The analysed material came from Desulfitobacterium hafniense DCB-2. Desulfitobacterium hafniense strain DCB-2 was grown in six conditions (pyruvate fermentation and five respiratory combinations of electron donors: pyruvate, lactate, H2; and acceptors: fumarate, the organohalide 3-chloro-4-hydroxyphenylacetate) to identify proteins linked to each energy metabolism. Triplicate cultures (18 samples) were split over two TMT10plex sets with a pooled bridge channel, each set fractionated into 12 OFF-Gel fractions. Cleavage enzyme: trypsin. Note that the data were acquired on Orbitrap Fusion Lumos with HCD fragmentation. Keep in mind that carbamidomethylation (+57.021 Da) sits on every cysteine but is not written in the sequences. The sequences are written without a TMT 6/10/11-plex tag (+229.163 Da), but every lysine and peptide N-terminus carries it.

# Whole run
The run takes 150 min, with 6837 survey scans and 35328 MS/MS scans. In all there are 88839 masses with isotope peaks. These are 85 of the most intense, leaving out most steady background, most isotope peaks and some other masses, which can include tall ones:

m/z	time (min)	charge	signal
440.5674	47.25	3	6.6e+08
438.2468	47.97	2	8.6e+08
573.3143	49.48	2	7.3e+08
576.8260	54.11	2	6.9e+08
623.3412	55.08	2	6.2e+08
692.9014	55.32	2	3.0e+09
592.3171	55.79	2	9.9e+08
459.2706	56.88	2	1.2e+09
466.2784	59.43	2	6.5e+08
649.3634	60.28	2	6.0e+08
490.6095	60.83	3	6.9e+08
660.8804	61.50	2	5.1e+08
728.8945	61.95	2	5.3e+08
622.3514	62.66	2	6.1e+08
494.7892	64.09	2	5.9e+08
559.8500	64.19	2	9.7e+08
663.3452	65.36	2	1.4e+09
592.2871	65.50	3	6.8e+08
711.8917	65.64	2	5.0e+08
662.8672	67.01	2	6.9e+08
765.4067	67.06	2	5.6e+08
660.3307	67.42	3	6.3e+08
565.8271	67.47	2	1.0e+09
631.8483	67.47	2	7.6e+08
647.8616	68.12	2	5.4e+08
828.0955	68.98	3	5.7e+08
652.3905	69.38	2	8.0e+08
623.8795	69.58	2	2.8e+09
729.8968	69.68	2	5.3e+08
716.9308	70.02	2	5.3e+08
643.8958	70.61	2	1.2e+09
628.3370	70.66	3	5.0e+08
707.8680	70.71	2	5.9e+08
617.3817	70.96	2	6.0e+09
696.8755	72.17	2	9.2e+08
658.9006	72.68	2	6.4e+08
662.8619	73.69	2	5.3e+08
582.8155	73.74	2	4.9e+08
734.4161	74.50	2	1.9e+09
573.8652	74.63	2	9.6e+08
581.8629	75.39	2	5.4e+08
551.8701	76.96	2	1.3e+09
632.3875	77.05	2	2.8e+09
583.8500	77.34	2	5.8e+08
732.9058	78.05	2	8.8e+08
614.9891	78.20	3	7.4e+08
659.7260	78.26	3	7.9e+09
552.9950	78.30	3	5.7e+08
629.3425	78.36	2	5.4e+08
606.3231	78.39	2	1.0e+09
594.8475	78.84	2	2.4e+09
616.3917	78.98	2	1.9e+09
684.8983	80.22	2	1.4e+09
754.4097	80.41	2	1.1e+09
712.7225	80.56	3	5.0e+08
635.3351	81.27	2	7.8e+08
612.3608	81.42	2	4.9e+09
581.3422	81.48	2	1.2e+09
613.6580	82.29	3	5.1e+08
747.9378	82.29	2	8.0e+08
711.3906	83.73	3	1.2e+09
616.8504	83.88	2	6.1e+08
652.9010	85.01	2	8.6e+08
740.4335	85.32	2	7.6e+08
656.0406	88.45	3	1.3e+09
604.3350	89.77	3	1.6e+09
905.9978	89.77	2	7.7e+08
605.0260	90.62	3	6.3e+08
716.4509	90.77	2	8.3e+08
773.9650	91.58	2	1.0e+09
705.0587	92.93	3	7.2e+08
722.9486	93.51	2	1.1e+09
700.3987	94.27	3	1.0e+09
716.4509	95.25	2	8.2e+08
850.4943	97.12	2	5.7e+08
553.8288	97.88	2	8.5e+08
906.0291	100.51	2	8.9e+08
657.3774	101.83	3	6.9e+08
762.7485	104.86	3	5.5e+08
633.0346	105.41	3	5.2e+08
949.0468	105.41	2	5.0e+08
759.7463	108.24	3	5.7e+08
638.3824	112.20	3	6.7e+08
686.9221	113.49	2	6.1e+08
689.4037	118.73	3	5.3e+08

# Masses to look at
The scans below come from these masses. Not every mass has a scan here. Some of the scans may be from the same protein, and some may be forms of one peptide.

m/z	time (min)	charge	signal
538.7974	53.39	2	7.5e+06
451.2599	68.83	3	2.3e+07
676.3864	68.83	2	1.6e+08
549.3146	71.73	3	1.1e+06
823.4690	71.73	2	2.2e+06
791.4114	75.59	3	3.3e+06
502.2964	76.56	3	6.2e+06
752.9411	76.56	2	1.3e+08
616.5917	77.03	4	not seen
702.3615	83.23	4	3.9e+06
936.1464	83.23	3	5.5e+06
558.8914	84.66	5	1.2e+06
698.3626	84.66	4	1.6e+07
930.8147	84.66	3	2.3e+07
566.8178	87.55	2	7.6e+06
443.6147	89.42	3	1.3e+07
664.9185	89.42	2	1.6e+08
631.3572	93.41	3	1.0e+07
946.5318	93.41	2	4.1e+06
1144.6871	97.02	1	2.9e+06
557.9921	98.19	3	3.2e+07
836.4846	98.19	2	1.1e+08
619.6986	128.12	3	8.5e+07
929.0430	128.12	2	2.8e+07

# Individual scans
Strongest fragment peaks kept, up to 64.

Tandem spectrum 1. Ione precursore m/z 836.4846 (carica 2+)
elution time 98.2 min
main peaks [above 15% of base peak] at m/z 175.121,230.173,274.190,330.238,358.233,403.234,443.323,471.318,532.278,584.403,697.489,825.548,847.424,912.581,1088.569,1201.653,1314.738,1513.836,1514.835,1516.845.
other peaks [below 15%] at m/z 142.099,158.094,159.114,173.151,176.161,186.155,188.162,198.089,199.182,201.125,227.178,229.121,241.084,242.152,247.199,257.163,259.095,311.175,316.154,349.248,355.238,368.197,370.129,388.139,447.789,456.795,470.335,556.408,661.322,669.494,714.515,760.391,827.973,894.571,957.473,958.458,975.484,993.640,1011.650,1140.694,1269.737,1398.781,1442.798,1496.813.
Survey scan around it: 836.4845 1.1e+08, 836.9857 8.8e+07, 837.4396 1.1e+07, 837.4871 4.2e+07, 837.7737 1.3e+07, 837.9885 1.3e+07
Ions assigned:
b1: 358.233
b3: 584.403
b2: 471.318
whole tag: 230.173
y2: 274.190
y1: 175.121
a1: 330.238
b4: 697.489
y10: 1201.653
y11: 1314.738
y9: 1088.569
y4: 532.278
b5: 825.548
a2: 443.323
b6: 912.581
y7: 847.424
y3: 403.234
y8: 975.484
b6-H2O: 894.571
y2-NH3: 257.163
y1-NH3: 158.094
EE internal: 259.095
LQ internal: 242.152
IL internal: 227.178
a3: 556.408
y8-NH3: 958.458
EE-H2O internal: 241.084
b8: 1140.694
prec-NH3^2: 827.973
y6: 760.391
b7-H2O: 993.640
EEE internal: 388.139
y5: 661.322
LLQ internal: 355.238
VE internal: 229.121
EEE-H2O internal: 370.129
IL-CO internal: 199.182
y8-H2O: 957.473
b9: 1269.737
VE-CO internal: 201.125
b7: 1011.650
b10: 1398.781
SVE internal: 316.154
a4: 669.494
Likeliest peptide: QILLQSVEEEVR (near certain)
From: Ribonuclease Y (rny, Q24W62)

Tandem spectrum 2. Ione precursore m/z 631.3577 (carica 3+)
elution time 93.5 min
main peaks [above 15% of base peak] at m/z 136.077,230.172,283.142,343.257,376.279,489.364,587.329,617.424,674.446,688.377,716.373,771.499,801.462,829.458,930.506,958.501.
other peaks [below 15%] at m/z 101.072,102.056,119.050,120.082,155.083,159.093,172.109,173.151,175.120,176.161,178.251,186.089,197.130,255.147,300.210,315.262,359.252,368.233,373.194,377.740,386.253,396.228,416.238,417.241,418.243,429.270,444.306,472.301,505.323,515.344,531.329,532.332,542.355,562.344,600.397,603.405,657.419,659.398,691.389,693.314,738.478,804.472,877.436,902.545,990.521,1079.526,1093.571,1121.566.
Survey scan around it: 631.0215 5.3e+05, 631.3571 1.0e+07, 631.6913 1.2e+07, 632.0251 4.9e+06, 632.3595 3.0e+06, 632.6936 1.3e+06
Ions assigned:
Imm-Y: 136.077
y1: 376.279
b4: 716.373
b6: 958.501
b3: 587.329
whole tag: 230.172
y4: 674.446
b5: 829.458
y5: 771.499
y2: 489.364
PGQ internal: 283.142
a6: 930.506
a4: 688.377
b1: 343.257
a5: 801.462
y3: 617.424
b2: 472.301
PG internal: 155.083
a1: 315.262
y4-NH3: 657.419
y5^2: 386.253
Imm-E: 102.056
b7: 1121.566
y3-NH3: 600.397
Imm-Q: 101.072
a7: 1093.571
y5-NH3^2: 377.740
a2: 444.306
GQ internal: 186.089
PGQI internal: 396.228
y1-NH3: 359.252
Likeliest peptide: IEDELEYPGQIK (near certain)
From: Ribonuclease Y (rny, Q24W62)

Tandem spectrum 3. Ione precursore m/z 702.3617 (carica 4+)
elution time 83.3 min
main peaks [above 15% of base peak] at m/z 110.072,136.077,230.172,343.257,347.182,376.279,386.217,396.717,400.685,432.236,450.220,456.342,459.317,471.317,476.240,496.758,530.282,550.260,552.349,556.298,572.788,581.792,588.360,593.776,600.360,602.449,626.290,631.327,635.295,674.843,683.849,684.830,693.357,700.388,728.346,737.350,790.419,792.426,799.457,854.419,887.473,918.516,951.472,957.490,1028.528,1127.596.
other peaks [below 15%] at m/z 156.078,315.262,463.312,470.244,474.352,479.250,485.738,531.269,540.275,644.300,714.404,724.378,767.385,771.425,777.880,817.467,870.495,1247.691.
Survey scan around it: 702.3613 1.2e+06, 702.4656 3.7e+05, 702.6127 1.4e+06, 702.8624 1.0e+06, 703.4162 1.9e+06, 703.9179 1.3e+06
Ions assigned:
y6-CH4SO: 887.473
whole tag: 230.172
b12-H2O^2: 728.346
y6: 951.472
b10-H2O^2: 635.295
y1: 376.279
b8^2: 550.260
y6^2: 476.240
y5-CH4SO: 790.419
Imm-H: 110.072
b5^2: 400.685
y2-CH4SO: 459.317
y5: 854.419
b9^2: 593.776
b6^2: 450.220
y3-CH4SO: 588.360
b11-H2O^2: 684.830
b12^2: 737.350
b10^2: 644.300
b7^2: 485.738
b13-H2O^2: 777.880
y4: 767.385
Likeliest peptide: CAADH(ox)VAESTVSVVALPSDEM(ox)K (likely)
From: Ribonuclease Y (rny, Q24W62), if the peptide is right

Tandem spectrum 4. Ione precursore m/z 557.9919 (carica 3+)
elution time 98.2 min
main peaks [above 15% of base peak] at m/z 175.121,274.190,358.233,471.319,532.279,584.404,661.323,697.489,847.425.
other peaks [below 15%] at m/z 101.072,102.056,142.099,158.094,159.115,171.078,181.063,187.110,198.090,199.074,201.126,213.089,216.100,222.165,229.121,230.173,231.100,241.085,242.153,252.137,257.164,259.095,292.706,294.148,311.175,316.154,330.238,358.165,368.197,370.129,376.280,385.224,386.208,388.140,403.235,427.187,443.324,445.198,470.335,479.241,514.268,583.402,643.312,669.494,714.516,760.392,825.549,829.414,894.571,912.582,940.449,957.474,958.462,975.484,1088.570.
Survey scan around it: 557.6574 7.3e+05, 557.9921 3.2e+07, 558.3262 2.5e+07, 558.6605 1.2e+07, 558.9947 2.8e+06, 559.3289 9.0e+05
The same neutral mass as scan 1, in a different charge state and at about the same time. Shared peaks include scan 1's y2, y3, y4, y5, y6, y7, y8 and y9.
Ions assigned:
b2: 471.319
b3: 584.404
b1: 358.233
y5: 661.323
y7: 847.425
y2: 274.190
b4: 697.489
y1: 175.121
y4: 532.279
a2: 443.324
y6: 760.392
y3: 403.235
SV-CO internal: 159.115
EE internal: 259.095
y8-NH3: 958.462
whole tag: 230.173
QS-H2O internal: 198.090
y8: 975.484
a1: 330.238
y2-NH3: 257.164
y5-H2O: 643.312
Imm-Q: 101.072
EE-H2O internal: 241.085
y1-NH3: 158.094
b6-H2O: 894.571
b5: 825.549
EEE internal: 388.140
LQ internal: 242.153
EEE-H2O internal: 370.129
VE internal: 229.121
VE-CO internal: 201.126
SV internal: 187.110
y8-H2O: 957.474
y8-H2O^2: 479.241
a4: 669.494
y4-H2O: 514.268
EE-CO internal: 231.100
y9: 1088.570
b6: 912.582
Imm-E: 102.056
y7-H2O: 829.414
QS internal: 216.100
VEE internal: 358.165
SVE internal: 316.154
y3-H2O: 385.224
y3-NH3: 386.208
SVEE internal: 445.198
Likeliest peptide: QILLQSVEEEVR (near certain)
From: Ribonuclease Y (rny, Q24W62)

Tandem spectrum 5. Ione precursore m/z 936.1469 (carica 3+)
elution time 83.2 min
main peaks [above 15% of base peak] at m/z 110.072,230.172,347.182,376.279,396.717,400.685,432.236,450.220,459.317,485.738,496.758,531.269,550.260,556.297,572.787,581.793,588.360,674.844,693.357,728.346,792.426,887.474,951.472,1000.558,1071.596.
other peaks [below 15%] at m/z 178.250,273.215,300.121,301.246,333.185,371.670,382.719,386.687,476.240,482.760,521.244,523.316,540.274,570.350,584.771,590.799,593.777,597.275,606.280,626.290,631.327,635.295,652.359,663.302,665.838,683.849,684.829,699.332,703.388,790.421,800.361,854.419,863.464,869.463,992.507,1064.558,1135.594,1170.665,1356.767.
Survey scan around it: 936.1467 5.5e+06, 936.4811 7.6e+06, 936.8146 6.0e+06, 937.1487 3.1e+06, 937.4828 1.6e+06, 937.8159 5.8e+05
Ions assigned:
y6-CH4SO: 887.474
whole tag: 230.172
y6: 951.472
b5^2: 400.685
b8^2: 550.260
y8-CH4SO: 1071.596
y3-CH4SO: 588.360
y7-CH4SO: 1000.558
Imm-H: 110.072
b12-H2O^2: 728.346
b6^2: 450.220
y2-CH4SO: 459.317
b7^2: 485.738
y1: 376.279
b10-H2O^2: 635.295
y9-CH4SO: 1170.665
y5-CH4SO: 790.421
y4-CH4SO: 703.388
b9^2: 593.777
b9-H2O^2: 584.771
y8: 1135.594
y7: 1064.558
y3: 652.359
y6^2: 476.240
b5: 800.361
b11-H2O^2: 684.829
y5: 854.419
y11-CH4SO: 1356.767
y2: 523.316
PSD internal: 300.121
Likeliest peptide: CAADH(ox)VAESTVSVVALPSDEM(ox)K (long shot)
From: Ribonuclease Y (rny, Q24W62), if the peptide is right

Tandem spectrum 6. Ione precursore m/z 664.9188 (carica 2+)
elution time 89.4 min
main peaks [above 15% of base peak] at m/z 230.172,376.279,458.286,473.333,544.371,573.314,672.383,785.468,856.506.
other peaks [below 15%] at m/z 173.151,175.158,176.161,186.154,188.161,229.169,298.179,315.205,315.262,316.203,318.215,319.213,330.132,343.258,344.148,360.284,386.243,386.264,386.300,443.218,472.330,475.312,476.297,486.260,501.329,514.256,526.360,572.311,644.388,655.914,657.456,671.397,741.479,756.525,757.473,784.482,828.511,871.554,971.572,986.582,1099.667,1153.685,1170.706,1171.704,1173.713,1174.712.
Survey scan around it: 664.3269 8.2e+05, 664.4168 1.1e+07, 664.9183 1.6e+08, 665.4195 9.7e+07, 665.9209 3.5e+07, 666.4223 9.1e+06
Ions assigned:
y2: 473.333
b3: 573.314
whole tag: 230.172
b5: 785.468
b6: 856.506
b4: 672.383
y3: 544.371
b2: 458.286
y1: 376.279
a1: 315.262
y4: 657.456
b1: 343.258
y5: 756.525
a5: 757.473
y7: 986.582
y6: 871.554
a4: 644.388
DDV internal: 330.132
a6: 828.511
prec-H2O^2: 655.914
DDVL internal: 443.218
y3-H2O: 526.360
Likeliest peptide: IDDVLAPK (near certain)
From: Ribonuclease Y (rny, Q24W62)

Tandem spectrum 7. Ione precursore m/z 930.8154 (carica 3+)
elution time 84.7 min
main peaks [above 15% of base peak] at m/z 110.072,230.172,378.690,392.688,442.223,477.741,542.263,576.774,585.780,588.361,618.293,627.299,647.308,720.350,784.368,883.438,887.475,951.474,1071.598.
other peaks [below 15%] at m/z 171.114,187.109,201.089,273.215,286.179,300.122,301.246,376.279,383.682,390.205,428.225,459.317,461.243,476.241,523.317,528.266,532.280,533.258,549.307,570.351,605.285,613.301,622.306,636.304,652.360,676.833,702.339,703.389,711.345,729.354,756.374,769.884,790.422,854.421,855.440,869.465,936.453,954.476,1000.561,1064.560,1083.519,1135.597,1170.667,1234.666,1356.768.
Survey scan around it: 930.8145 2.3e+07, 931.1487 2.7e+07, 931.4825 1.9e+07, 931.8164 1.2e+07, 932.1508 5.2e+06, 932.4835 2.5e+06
Ions assigned:
b5^2: 392.688
y6-CH4SO: 887.475
b4: 647.308
b8^2: 542.263
b6^2: 442.223
b12-H2O^2: 720.350
b7^2: 477.741
b5: 784.368
b10-H2O^2: 627.299
y6: 951.474
b9^2: 585.780
b6: 883.438
b9-H2O^2: 576.774
Imm-H: 110.072
whole tag: 230.172
y3-CH4SO: 588.361
y8-CH4SO: 1071.598
y7-CH4SO: 1000.561
y2-CH4SO: 459.317
y1: 376.279
b11-H2O^2: 676.833
y5-CH4SO: 790.422
b7: 954.476
y9-CH4SO: 1170.667
b12^2: 729.354
b8: 1083.519
y4-CH4SO: 703.389
a5: 756.374
b3: 532.280
b10^2: 636.304
y3: 652.360
a6: 855.440
y8: 1135.597
b13-H2O^2: 769.884
y5: 854.421
PSD internal: 300.122
y6^2: 476.241
b2: 461.243
y2: 523.317
y7: 1064.560
b5-H2O^2: 383.682
b1: 390.205
y11-CH4SO: 1356.768
VSV internal: 286.179
VA internal: 171.114
b8-H2O^2: 533.258
VS internal: 187.109
y9: 1234.666
AE internal: 201.089
Likeliest peptide: CAADHVAESTVSVVALPSDEM(ox)K (near certain)
From: Ribonuclease Y (rny, Q24W62)

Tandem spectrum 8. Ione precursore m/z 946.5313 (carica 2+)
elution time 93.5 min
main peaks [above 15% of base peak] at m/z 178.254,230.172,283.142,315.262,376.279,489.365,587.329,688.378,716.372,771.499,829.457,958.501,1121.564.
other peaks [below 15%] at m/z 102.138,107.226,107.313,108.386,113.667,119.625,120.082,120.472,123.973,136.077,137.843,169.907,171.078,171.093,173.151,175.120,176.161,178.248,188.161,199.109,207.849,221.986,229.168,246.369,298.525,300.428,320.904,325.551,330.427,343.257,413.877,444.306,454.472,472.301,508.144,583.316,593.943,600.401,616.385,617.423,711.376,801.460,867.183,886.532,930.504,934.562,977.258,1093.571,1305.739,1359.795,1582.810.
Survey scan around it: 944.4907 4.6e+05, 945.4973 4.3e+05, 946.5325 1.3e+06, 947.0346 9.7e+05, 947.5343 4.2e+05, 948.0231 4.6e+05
Same neutral mass as scan 2, in a different charge state and at about the same time. Shared peaks include that scan's b4, b5, b6, b7, y1, y2, y3 and y5.
Ions assigned:
whole tag: 230.172
b6: 958.501
b3: 587.329
y5: 771.499
y1: 376.279
b4: 716.372
b5: 829.457
a1: 315.262
b7: 1121.564
PGQ internal: 283.142
a4: 688.378
y2: 489.365
a7: 1093.571
b1: 343.257
b2: 472.301
a5: 801.460
y6: 934.562
a6: 930.504
Imm-Y: 136.077
y3-NH3: 600.401
y9: 1305.739
a2: 444.306
y3: 617.423
Likeliest peptide: IEDELEYPGQIK (near certain)
From: Ribonuclease Y (rny, Q24W62)

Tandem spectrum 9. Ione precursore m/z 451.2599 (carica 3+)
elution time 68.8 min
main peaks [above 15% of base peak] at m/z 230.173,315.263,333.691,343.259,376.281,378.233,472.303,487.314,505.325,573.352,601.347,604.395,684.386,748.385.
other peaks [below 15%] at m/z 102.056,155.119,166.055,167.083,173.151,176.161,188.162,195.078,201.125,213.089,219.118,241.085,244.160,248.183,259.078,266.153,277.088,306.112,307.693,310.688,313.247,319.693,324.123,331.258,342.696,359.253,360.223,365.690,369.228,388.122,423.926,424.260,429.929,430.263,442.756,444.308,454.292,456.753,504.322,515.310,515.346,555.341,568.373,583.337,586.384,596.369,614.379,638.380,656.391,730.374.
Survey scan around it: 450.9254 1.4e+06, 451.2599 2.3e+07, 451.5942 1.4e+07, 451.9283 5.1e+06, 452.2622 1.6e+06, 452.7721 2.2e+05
Ions assigned:
b3: 601.347
y2: 505.325
y1: 376.281
b2: 472.303
whole tag: 230.173
b1: 343.259
y2-H2O: 487.314
a3: 573.352
y3: 604.395
b4: 748.385
a1: 315.263
b4-CH4SO: 684.386
b3-H2O: 583.337
a2: 444.308
Imm-E: 102.056
b2-H2O: 454.292
prec-CH4SO^3 13C: 430.263
prec-CH4SO^3: 429.929
EM(ox) internal: 277.088
y2-H2O^2: 244.160
y3-H2O: 586.384
EM(ox)-H2O internal: 259.078
b4-H2O: 730.374
y1-NH3: 359.253
Likeliest peptide: IEEM(ox)VEK (near certain)
From: Ribonuclease Y (rny, Q24W62)

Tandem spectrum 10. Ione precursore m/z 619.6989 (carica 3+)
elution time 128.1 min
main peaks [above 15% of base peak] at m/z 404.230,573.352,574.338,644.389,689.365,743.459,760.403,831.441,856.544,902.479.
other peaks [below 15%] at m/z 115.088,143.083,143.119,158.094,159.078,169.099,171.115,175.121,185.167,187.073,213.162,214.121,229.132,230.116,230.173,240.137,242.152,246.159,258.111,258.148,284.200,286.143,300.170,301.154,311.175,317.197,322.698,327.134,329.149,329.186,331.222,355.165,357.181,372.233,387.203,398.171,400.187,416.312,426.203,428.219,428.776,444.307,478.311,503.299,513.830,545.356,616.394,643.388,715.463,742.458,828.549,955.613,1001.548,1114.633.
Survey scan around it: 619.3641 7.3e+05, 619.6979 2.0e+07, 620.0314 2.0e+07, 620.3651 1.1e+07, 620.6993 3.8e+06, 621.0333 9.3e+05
Ions assigned:
b5: 743.459
b4: 644.389
b6: 856.544
y6: 574.338
y10: 902.479
y9: 831.441
y8: 760.403
b3: 573.352
y7: 689.365
y4: 404.230
y1: 175.121
y5: 503.299
AAD internal: 258.111
y11: 1001.548
a5: 715.463
AAAD internal: 329.149
y2-NH3: 229.132
AA internal: 143.083
b2: 444.307
AV internal: 171.115
y3: 317.197
a4: 616.394
b1: 331.222
VL-CO internal: 185.167
y4-NH3: 387.203
VL internal: 213.162
AA-CO internal: 115.088
b7: 955.613
AV-CO internal: 143.119
y1-NH3: 158.094
y2: 246.159
y3-NH3: 300.170
AD internal: 187.073
SA internal: 159.078
VAA internal: 242.152
AVS-H2O internal: 240.137
a6: 828.549
SAA internal: 230.116
a3: 545.356
whole tag: 230.173
AVSA internal: 329.186
AVL internal: 284.200
AVS internal: 258.148
DAV internal: 286.143
y12: 1114.633
ADAV internal: 357.181
AAA internal: 214.121
a2: 416.312
Likeliest peptide: TIEAVLVAAADAVSAAR (near certain)
From: Ribonuclease Y (rny, Q24W62)

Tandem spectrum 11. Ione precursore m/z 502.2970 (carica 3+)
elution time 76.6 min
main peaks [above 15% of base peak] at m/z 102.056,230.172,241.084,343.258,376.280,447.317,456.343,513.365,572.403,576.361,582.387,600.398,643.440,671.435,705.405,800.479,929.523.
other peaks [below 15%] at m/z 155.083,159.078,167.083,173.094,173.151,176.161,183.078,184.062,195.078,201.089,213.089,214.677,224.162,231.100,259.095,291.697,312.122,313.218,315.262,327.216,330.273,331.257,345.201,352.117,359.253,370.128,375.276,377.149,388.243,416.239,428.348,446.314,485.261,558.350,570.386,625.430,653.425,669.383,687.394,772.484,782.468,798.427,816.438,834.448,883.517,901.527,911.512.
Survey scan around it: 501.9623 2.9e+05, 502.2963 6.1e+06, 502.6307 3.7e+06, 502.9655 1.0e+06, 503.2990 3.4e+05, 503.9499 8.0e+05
Ions assigned:
y2: 447.317
y1: 376.280
b4: 600.398
b5: 671.435
b6: 800.479
y3: 576.361
Imm-E: 102.056
b4-H2O: 582.387
b1: 343.258
whole tag: 230.172
b3: 513.365
b2: 456.343
EE-H2O internal: 241.084
y4: 705.405
a5: 643.440
a4: 572.403
b7: 929.523
y3-H2O: 558.350
a6: 772.484
b5-H2O: 653.425
a1: 315.262
EE internal: 259.095
y4-H2O: 687.394
AE internal: 201.089
EE-CO internal: 231.100
a7: 901.527
a2: 428.348
AE-CO internal: 173.094
y2^2: 224.162
y5-H2O: 816.438
y5: 834.448
AE-H2O internal: 183.078
y1-NH3: 359.253
b6-H2O: 782.468
b7-H2O: 911.512
SA internal: 159.078
Likeliest peptide: LIGSAEEEAK (near certain)
From: Ribonuclease Y (rny, Q24W62)

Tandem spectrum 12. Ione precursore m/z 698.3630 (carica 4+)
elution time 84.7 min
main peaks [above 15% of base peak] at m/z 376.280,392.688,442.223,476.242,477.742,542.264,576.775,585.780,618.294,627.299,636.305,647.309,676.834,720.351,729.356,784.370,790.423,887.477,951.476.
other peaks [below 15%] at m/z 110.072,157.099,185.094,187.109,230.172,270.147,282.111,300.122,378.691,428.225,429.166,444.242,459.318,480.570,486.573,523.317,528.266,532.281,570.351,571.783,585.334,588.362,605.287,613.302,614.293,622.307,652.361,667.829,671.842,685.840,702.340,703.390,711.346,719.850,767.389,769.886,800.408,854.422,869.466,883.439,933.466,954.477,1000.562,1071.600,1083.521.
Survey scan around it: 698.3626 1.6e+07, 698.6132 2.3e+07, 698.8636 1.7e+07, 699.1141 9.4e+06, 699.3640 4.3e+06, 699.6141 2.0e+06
Same neutral mass as scan 7, at another charge and at about the same time. Recurring here: scan 7's b10^2, b12^2, y1, y2, y3, y5, y6 and y6^2.
Ions assigned:
b12-H2O^2: 720.351
y6-CH4SO: 887.477
b8^2: 542.264
b10-H2O^2: 627.299
b5^2: 392.688
b7^2: 477.742
b6^2: 442.223
y6: 951.476
b4: 647.309
b9^2: 585.780
b11-H2O^2: 676.834
b9-H2O^2: 576.775
b12^2: 729.356
y6^2: 476.242
b5: 784.370
y5-CH4SO: 790.423
b10^2: 636.305
y1: 376.280
b13-H2O^2: 769.886
y2-CH4SO: 459.318
y3-CH4SO: 588.362
whole tag: 230.172
b6: 883.439
y5: 854.422
y4-CH4SO: 703.390
Imm-H: 110.072
y2: 523.317
y3: 652.361
b11^2: 685.840
PSD internal: 300.122
y4: 767.389
y6-CH4SO^2: 444.242
b7: 954.477
PS-CO internal: 157.099
b8: 1083.521
PS internal: 185.094
PSDE internal: 429.166
PSD-H2O internal: 282.111
y6-H2O: 933.466
b3: 532.281
y7-CH4SO: 1000.562
VS internal: 187.109
y8-CH4SO: 1071.600
Likeliest peptide: CAADHVAESTVSVVALPSDEM(ox)K (near certain)
From: Ribonuclease Y (rny, Q24W62)

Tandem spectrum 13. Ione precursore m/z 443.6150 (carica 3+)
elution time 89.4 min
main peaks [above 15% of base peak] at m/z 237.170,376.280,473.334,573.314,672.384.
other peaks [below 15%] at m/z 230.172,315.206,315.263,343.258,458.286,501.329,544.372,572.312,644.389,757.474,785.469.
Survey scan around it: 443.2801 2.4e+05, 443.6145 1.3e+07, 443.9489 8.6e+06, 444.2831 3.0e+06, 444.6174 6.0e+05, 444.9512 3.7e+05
The same neutral mass as scan 6, in a different charge state and at about the same time. The peaks in common include that scan's b1, b2, b3, b4, b5, y1, y2 and y3.
Ions assigned:
b3: 573.314
y2: 473.334
b4: 672.384
y1: 376.280
y2^2: 237.170
whole tag: 230.172
b5: 785.469
b2: 458.286
y3: 544.372
a4: 644.389
b1: 343.258
a5: 757.474
a1: 315.263
Likeliest peptide: IDDVLAPK (near certain)
From: Ribonuclease Y (rny, Q24W62)

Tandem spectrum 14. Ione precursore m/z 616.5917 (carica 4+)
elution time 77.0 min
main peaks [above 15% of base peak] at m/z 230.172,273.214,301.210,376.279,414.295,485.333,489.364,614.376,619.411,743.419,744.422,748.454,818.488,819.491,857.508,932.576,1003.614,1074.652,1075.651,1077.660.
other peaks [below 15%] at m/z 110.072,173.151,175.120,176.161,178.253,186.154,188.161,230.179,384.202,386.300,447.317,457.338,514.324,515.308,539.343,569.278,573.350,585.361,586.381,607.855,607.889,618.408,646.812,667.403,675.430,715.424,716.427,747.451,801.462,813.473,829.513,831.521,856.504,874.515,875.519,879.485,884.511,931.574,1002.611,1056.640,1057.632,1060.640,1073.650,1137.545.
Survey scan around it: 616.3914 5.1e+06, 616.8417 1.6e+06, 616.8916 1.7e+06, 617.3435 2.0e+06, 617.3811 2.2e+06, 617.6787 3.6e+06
Ions assigned:
whole tag: 230.172
b1: 301.210
y1: 376.279
a1: 273.214
Imm-H: 110.072
y2: 447.317
b3: 515.308
b10^2: 646.812
b9-H2O^2: 569.278
y6: 831.521
b9-H2O: 1137.545
b5^2: 384.202
y4: 675.430
Likeliest peptide: AVDHDTEGTHVQIGVDLAK (very likely)
From: Ribonuclease Y (rny, Q24W62)

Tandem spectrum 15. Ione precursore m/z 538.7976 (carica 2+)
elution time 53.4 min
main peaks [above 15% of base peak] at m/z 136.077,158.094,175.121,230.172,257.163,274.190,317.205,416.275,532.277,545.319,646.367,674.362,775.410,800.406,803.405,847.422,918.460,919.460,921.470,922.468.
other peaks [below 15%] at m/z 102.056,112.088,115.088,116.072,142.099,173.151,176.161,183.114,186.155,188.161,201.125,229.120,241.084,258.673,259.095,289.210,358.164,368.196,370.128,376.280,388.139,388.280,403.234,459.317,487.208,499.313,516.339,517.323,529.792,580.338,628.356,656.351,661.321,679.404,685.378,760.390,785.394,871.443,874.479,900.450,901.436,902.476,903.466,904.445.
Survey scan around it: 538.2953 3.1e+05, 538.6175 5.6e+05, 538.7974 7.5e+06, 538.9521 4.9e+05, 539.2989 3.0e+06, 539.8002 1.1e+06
Relative to scan 4, the neutral mass is about 595.37 Da lighter. Recurring here: that scan's y1, y2, y3, y4, y5 and y6. Moved by the same mass: scan 4's b6 to 317.205 (b1 here).
Ions assigned:
y2: 274.190
b5: 803.405
b4: 674.362
y1: 175.121
b3: 545.319
a5: 775.410
whole tag: 230.172
b1: 317.205
a4: 646.367
b2: 416.275
y1-NH3: 158.094
y2-NH3: 257.163
y4: 532.277
y3: 403.234
Imm-E: 102.056
y6: 760.390
a2: 388.280
y5: 661.321
EE internal: 259.095
b6: 902.476
a3: 517.323
a1: 289.210
EE-H2O internal: 241.084
prec-H2O^2: 529.792
a6: 874.479
b5-H2O: 785.394
VE internal: 229.120
Imm-R-NH3: 112.088
EEE internal: 388.139
VEE internal: 358.164
VE-CO internal: 201.125
VEEE internal: 487.208
EEE-H2O internal: 370.128
b4-H2O: 656.351
Likeliest peptide: SVEEEVR (near certain)
From: Ribonuclease Y (rny, Q24W62)

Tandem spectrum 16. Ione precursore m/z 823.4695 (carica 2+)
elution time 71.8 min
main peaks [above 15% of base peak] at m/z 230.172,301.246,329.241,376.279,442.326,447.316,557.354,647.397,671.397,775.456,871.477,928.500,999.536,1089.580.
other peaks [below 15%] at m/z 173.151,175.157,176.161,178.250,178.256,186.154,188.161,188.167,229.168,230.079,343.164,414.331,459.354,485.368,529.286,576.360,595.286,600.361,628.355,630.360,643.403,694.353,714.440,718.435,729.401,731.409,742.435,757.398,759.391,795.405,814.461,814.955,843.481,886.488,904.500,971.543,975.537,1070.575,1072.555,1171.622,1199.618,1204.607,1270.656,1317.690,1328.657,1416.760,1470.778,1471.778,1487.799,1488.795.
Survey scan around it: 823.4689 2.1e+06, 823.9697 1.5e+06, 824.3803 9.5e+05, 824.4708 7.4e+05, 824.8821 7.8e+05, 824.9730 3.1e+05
Ions assigned:
whole tag: 230.172
b3: 557.354
b1: 329.241
a1: 301.246
y2: 447.316
y1: 376.279
y6: 775.456
b4: 671.397
b2: 442.326
b6: 871.477
y9: 1089.580
b8: 999.536
y4: 647.397
b7: 928.500
b5: 742.435
y7: 904.500
y3: 576.360
b9: 1070.575
y11: 1317.690
y10: 1204.607
b10: 1199.618
y8: 975.537
a5: 714.440
a2: 414.331
a8: 971.543
y5: 718.435
y9-NH3: 1072.555
a6: 843.481
a10: 1171.622
a4: 643.403
y7-H2O: 886.488
prec-NH3^2: 814.955
IDN internal: 343.164
b11: 1270.656
DN internal: 230.079
prec-H2O^2: 814.461
Likeliest peptide: VIDNAQ(deam)GAAEAK (near certain)
From: Ribonuclease Y (rny, Q24W62)

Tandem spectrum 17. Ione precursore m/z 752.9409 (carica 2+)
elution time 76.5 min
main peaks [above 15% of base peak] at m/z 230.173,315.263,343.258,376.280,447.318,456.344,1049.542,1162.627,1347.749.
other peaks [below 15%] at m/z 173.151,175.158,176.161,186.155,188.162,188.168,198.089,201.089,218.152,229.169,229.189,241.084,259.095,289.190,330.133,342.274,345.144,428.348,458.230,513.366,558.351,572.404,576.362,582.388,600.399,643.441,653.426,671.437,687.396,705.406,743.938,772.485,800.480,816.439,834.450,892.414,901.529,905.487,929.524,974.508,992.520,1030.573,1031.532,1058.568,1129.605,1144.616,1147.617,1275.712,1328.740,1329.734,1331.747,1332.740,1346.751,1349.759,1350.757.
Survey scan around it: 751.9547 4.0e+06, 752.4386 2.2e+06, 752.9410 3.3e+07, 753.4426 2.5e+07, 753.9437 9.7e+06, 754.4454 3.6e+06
The same neutral mass as scan 11, at another charge and at about the same time. Shared peaks include scan 11's b5, b6, b7, y1, y2, y3, y4 and y5.
Ions assigned:
whole tag: 230.173
b1: 343.258
a1: 315.263
y2: 447.318
y8: 1049.542
b2: 456.344
y1: 376.280
y9: 1162.627
b4: 600.399
y3: 576.362
b6: 800.480
b8: 1058.568
b7: 929.524
y4: 705.406
b3: 513.366
b5: 671.437
a2: 428.348
y5: 834.450
y6: 905.487
y7: 992.520
a4: 572.404
b9: 1129.605
a5: 643.441
a6: 772.485
a8: 1030.573
prec-H2O^2: 743.938
a7: 901.529
y3-H2O: 558.351
y4-H2O: 687.396
y5-H2O: 816.439
AE internal: 201.089
y8-H2O: 1031.532
b4-H2O: 582.388
EE internal: 259.095
GSAE internal: 345.144
b5-H2O: 653.426
AEE internal: 330.133
y9-H2O: 1144.616
EE-H2O internal: 241.084
y7-H2O: 974.508
Likeliest peptide: LIGSAEEEAK (near certain)
From: Ribonuclease Y (rny, Q24W62)

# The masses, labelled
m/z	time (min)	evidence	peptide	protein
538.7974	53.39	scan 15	SVEEEVR	rny
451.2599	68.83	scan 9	IEEM(ox)VEK	rny
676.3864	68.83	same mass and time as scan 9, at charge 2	IEEM(ox)VEK	rny
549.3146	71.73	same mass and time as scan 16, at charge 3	VIDNAQ(deam)GAAEAK	rny
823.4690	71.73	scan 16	VIDNAQ(deam)GAAEAK	rny
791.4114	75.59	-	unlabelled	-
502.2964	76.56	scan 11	LIGSAEEEAK	rny
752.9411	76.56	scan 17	LIGSAEEEAK	rny
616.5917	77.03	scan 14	AVDHDTEGTHVQIGVDLAK	rny
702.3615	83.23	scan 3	CAADH(ox)VAESTVSVVALPSDEM(ox)K (uncertain)	rny, if the peptide is right
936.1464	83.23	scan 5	CAADH(ox)VAESTVSVVALPSDEM(ox)K (only a guess)	rny, if the peptide is right
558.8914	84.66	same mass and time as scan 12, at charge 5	CAADHVAESTVSVVALPSDEM(ox)K	rny
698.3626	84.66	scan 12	CAADHVAESTVSVVALPSDEM(ox)K	rny
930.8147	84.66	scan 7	CAADHVAESTVSVVALPSDEM(ox)K	rny
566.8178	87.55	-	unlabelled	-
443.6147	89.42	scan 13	IDDVLAPK	rny
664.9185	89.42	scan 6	IDDVLAPK	rny
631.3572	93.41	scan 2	IEDELEYPGQIK	rny
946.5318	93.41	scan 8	IEDELEYPGQIK	rny
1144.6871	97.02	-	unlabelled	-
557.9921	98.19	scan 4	QILLQSVEEEVR	rny
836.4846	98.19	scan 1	QILLQSVEEEVR	rny
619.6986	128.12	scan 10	TIEAVLVAAADAVSAAR	rny
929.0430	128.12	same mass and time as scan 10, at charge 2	TIEAVLVAAADAVSAAR	rny

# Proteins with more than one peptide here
- Scans 1, 2, 4, 6, 7, 8, 9, 10, 11, 12, 13, 14, 15, 16 and 17: 10 peptides of Ribonuclease Y (rny, Q24W62). These scans cover residues 43-52, 54-65, 161-172, 205-226, 288-294, 377-395, 418-434, 483-490 and 499-510 of its 524 residues. Scans 3 and 5 may belong here too.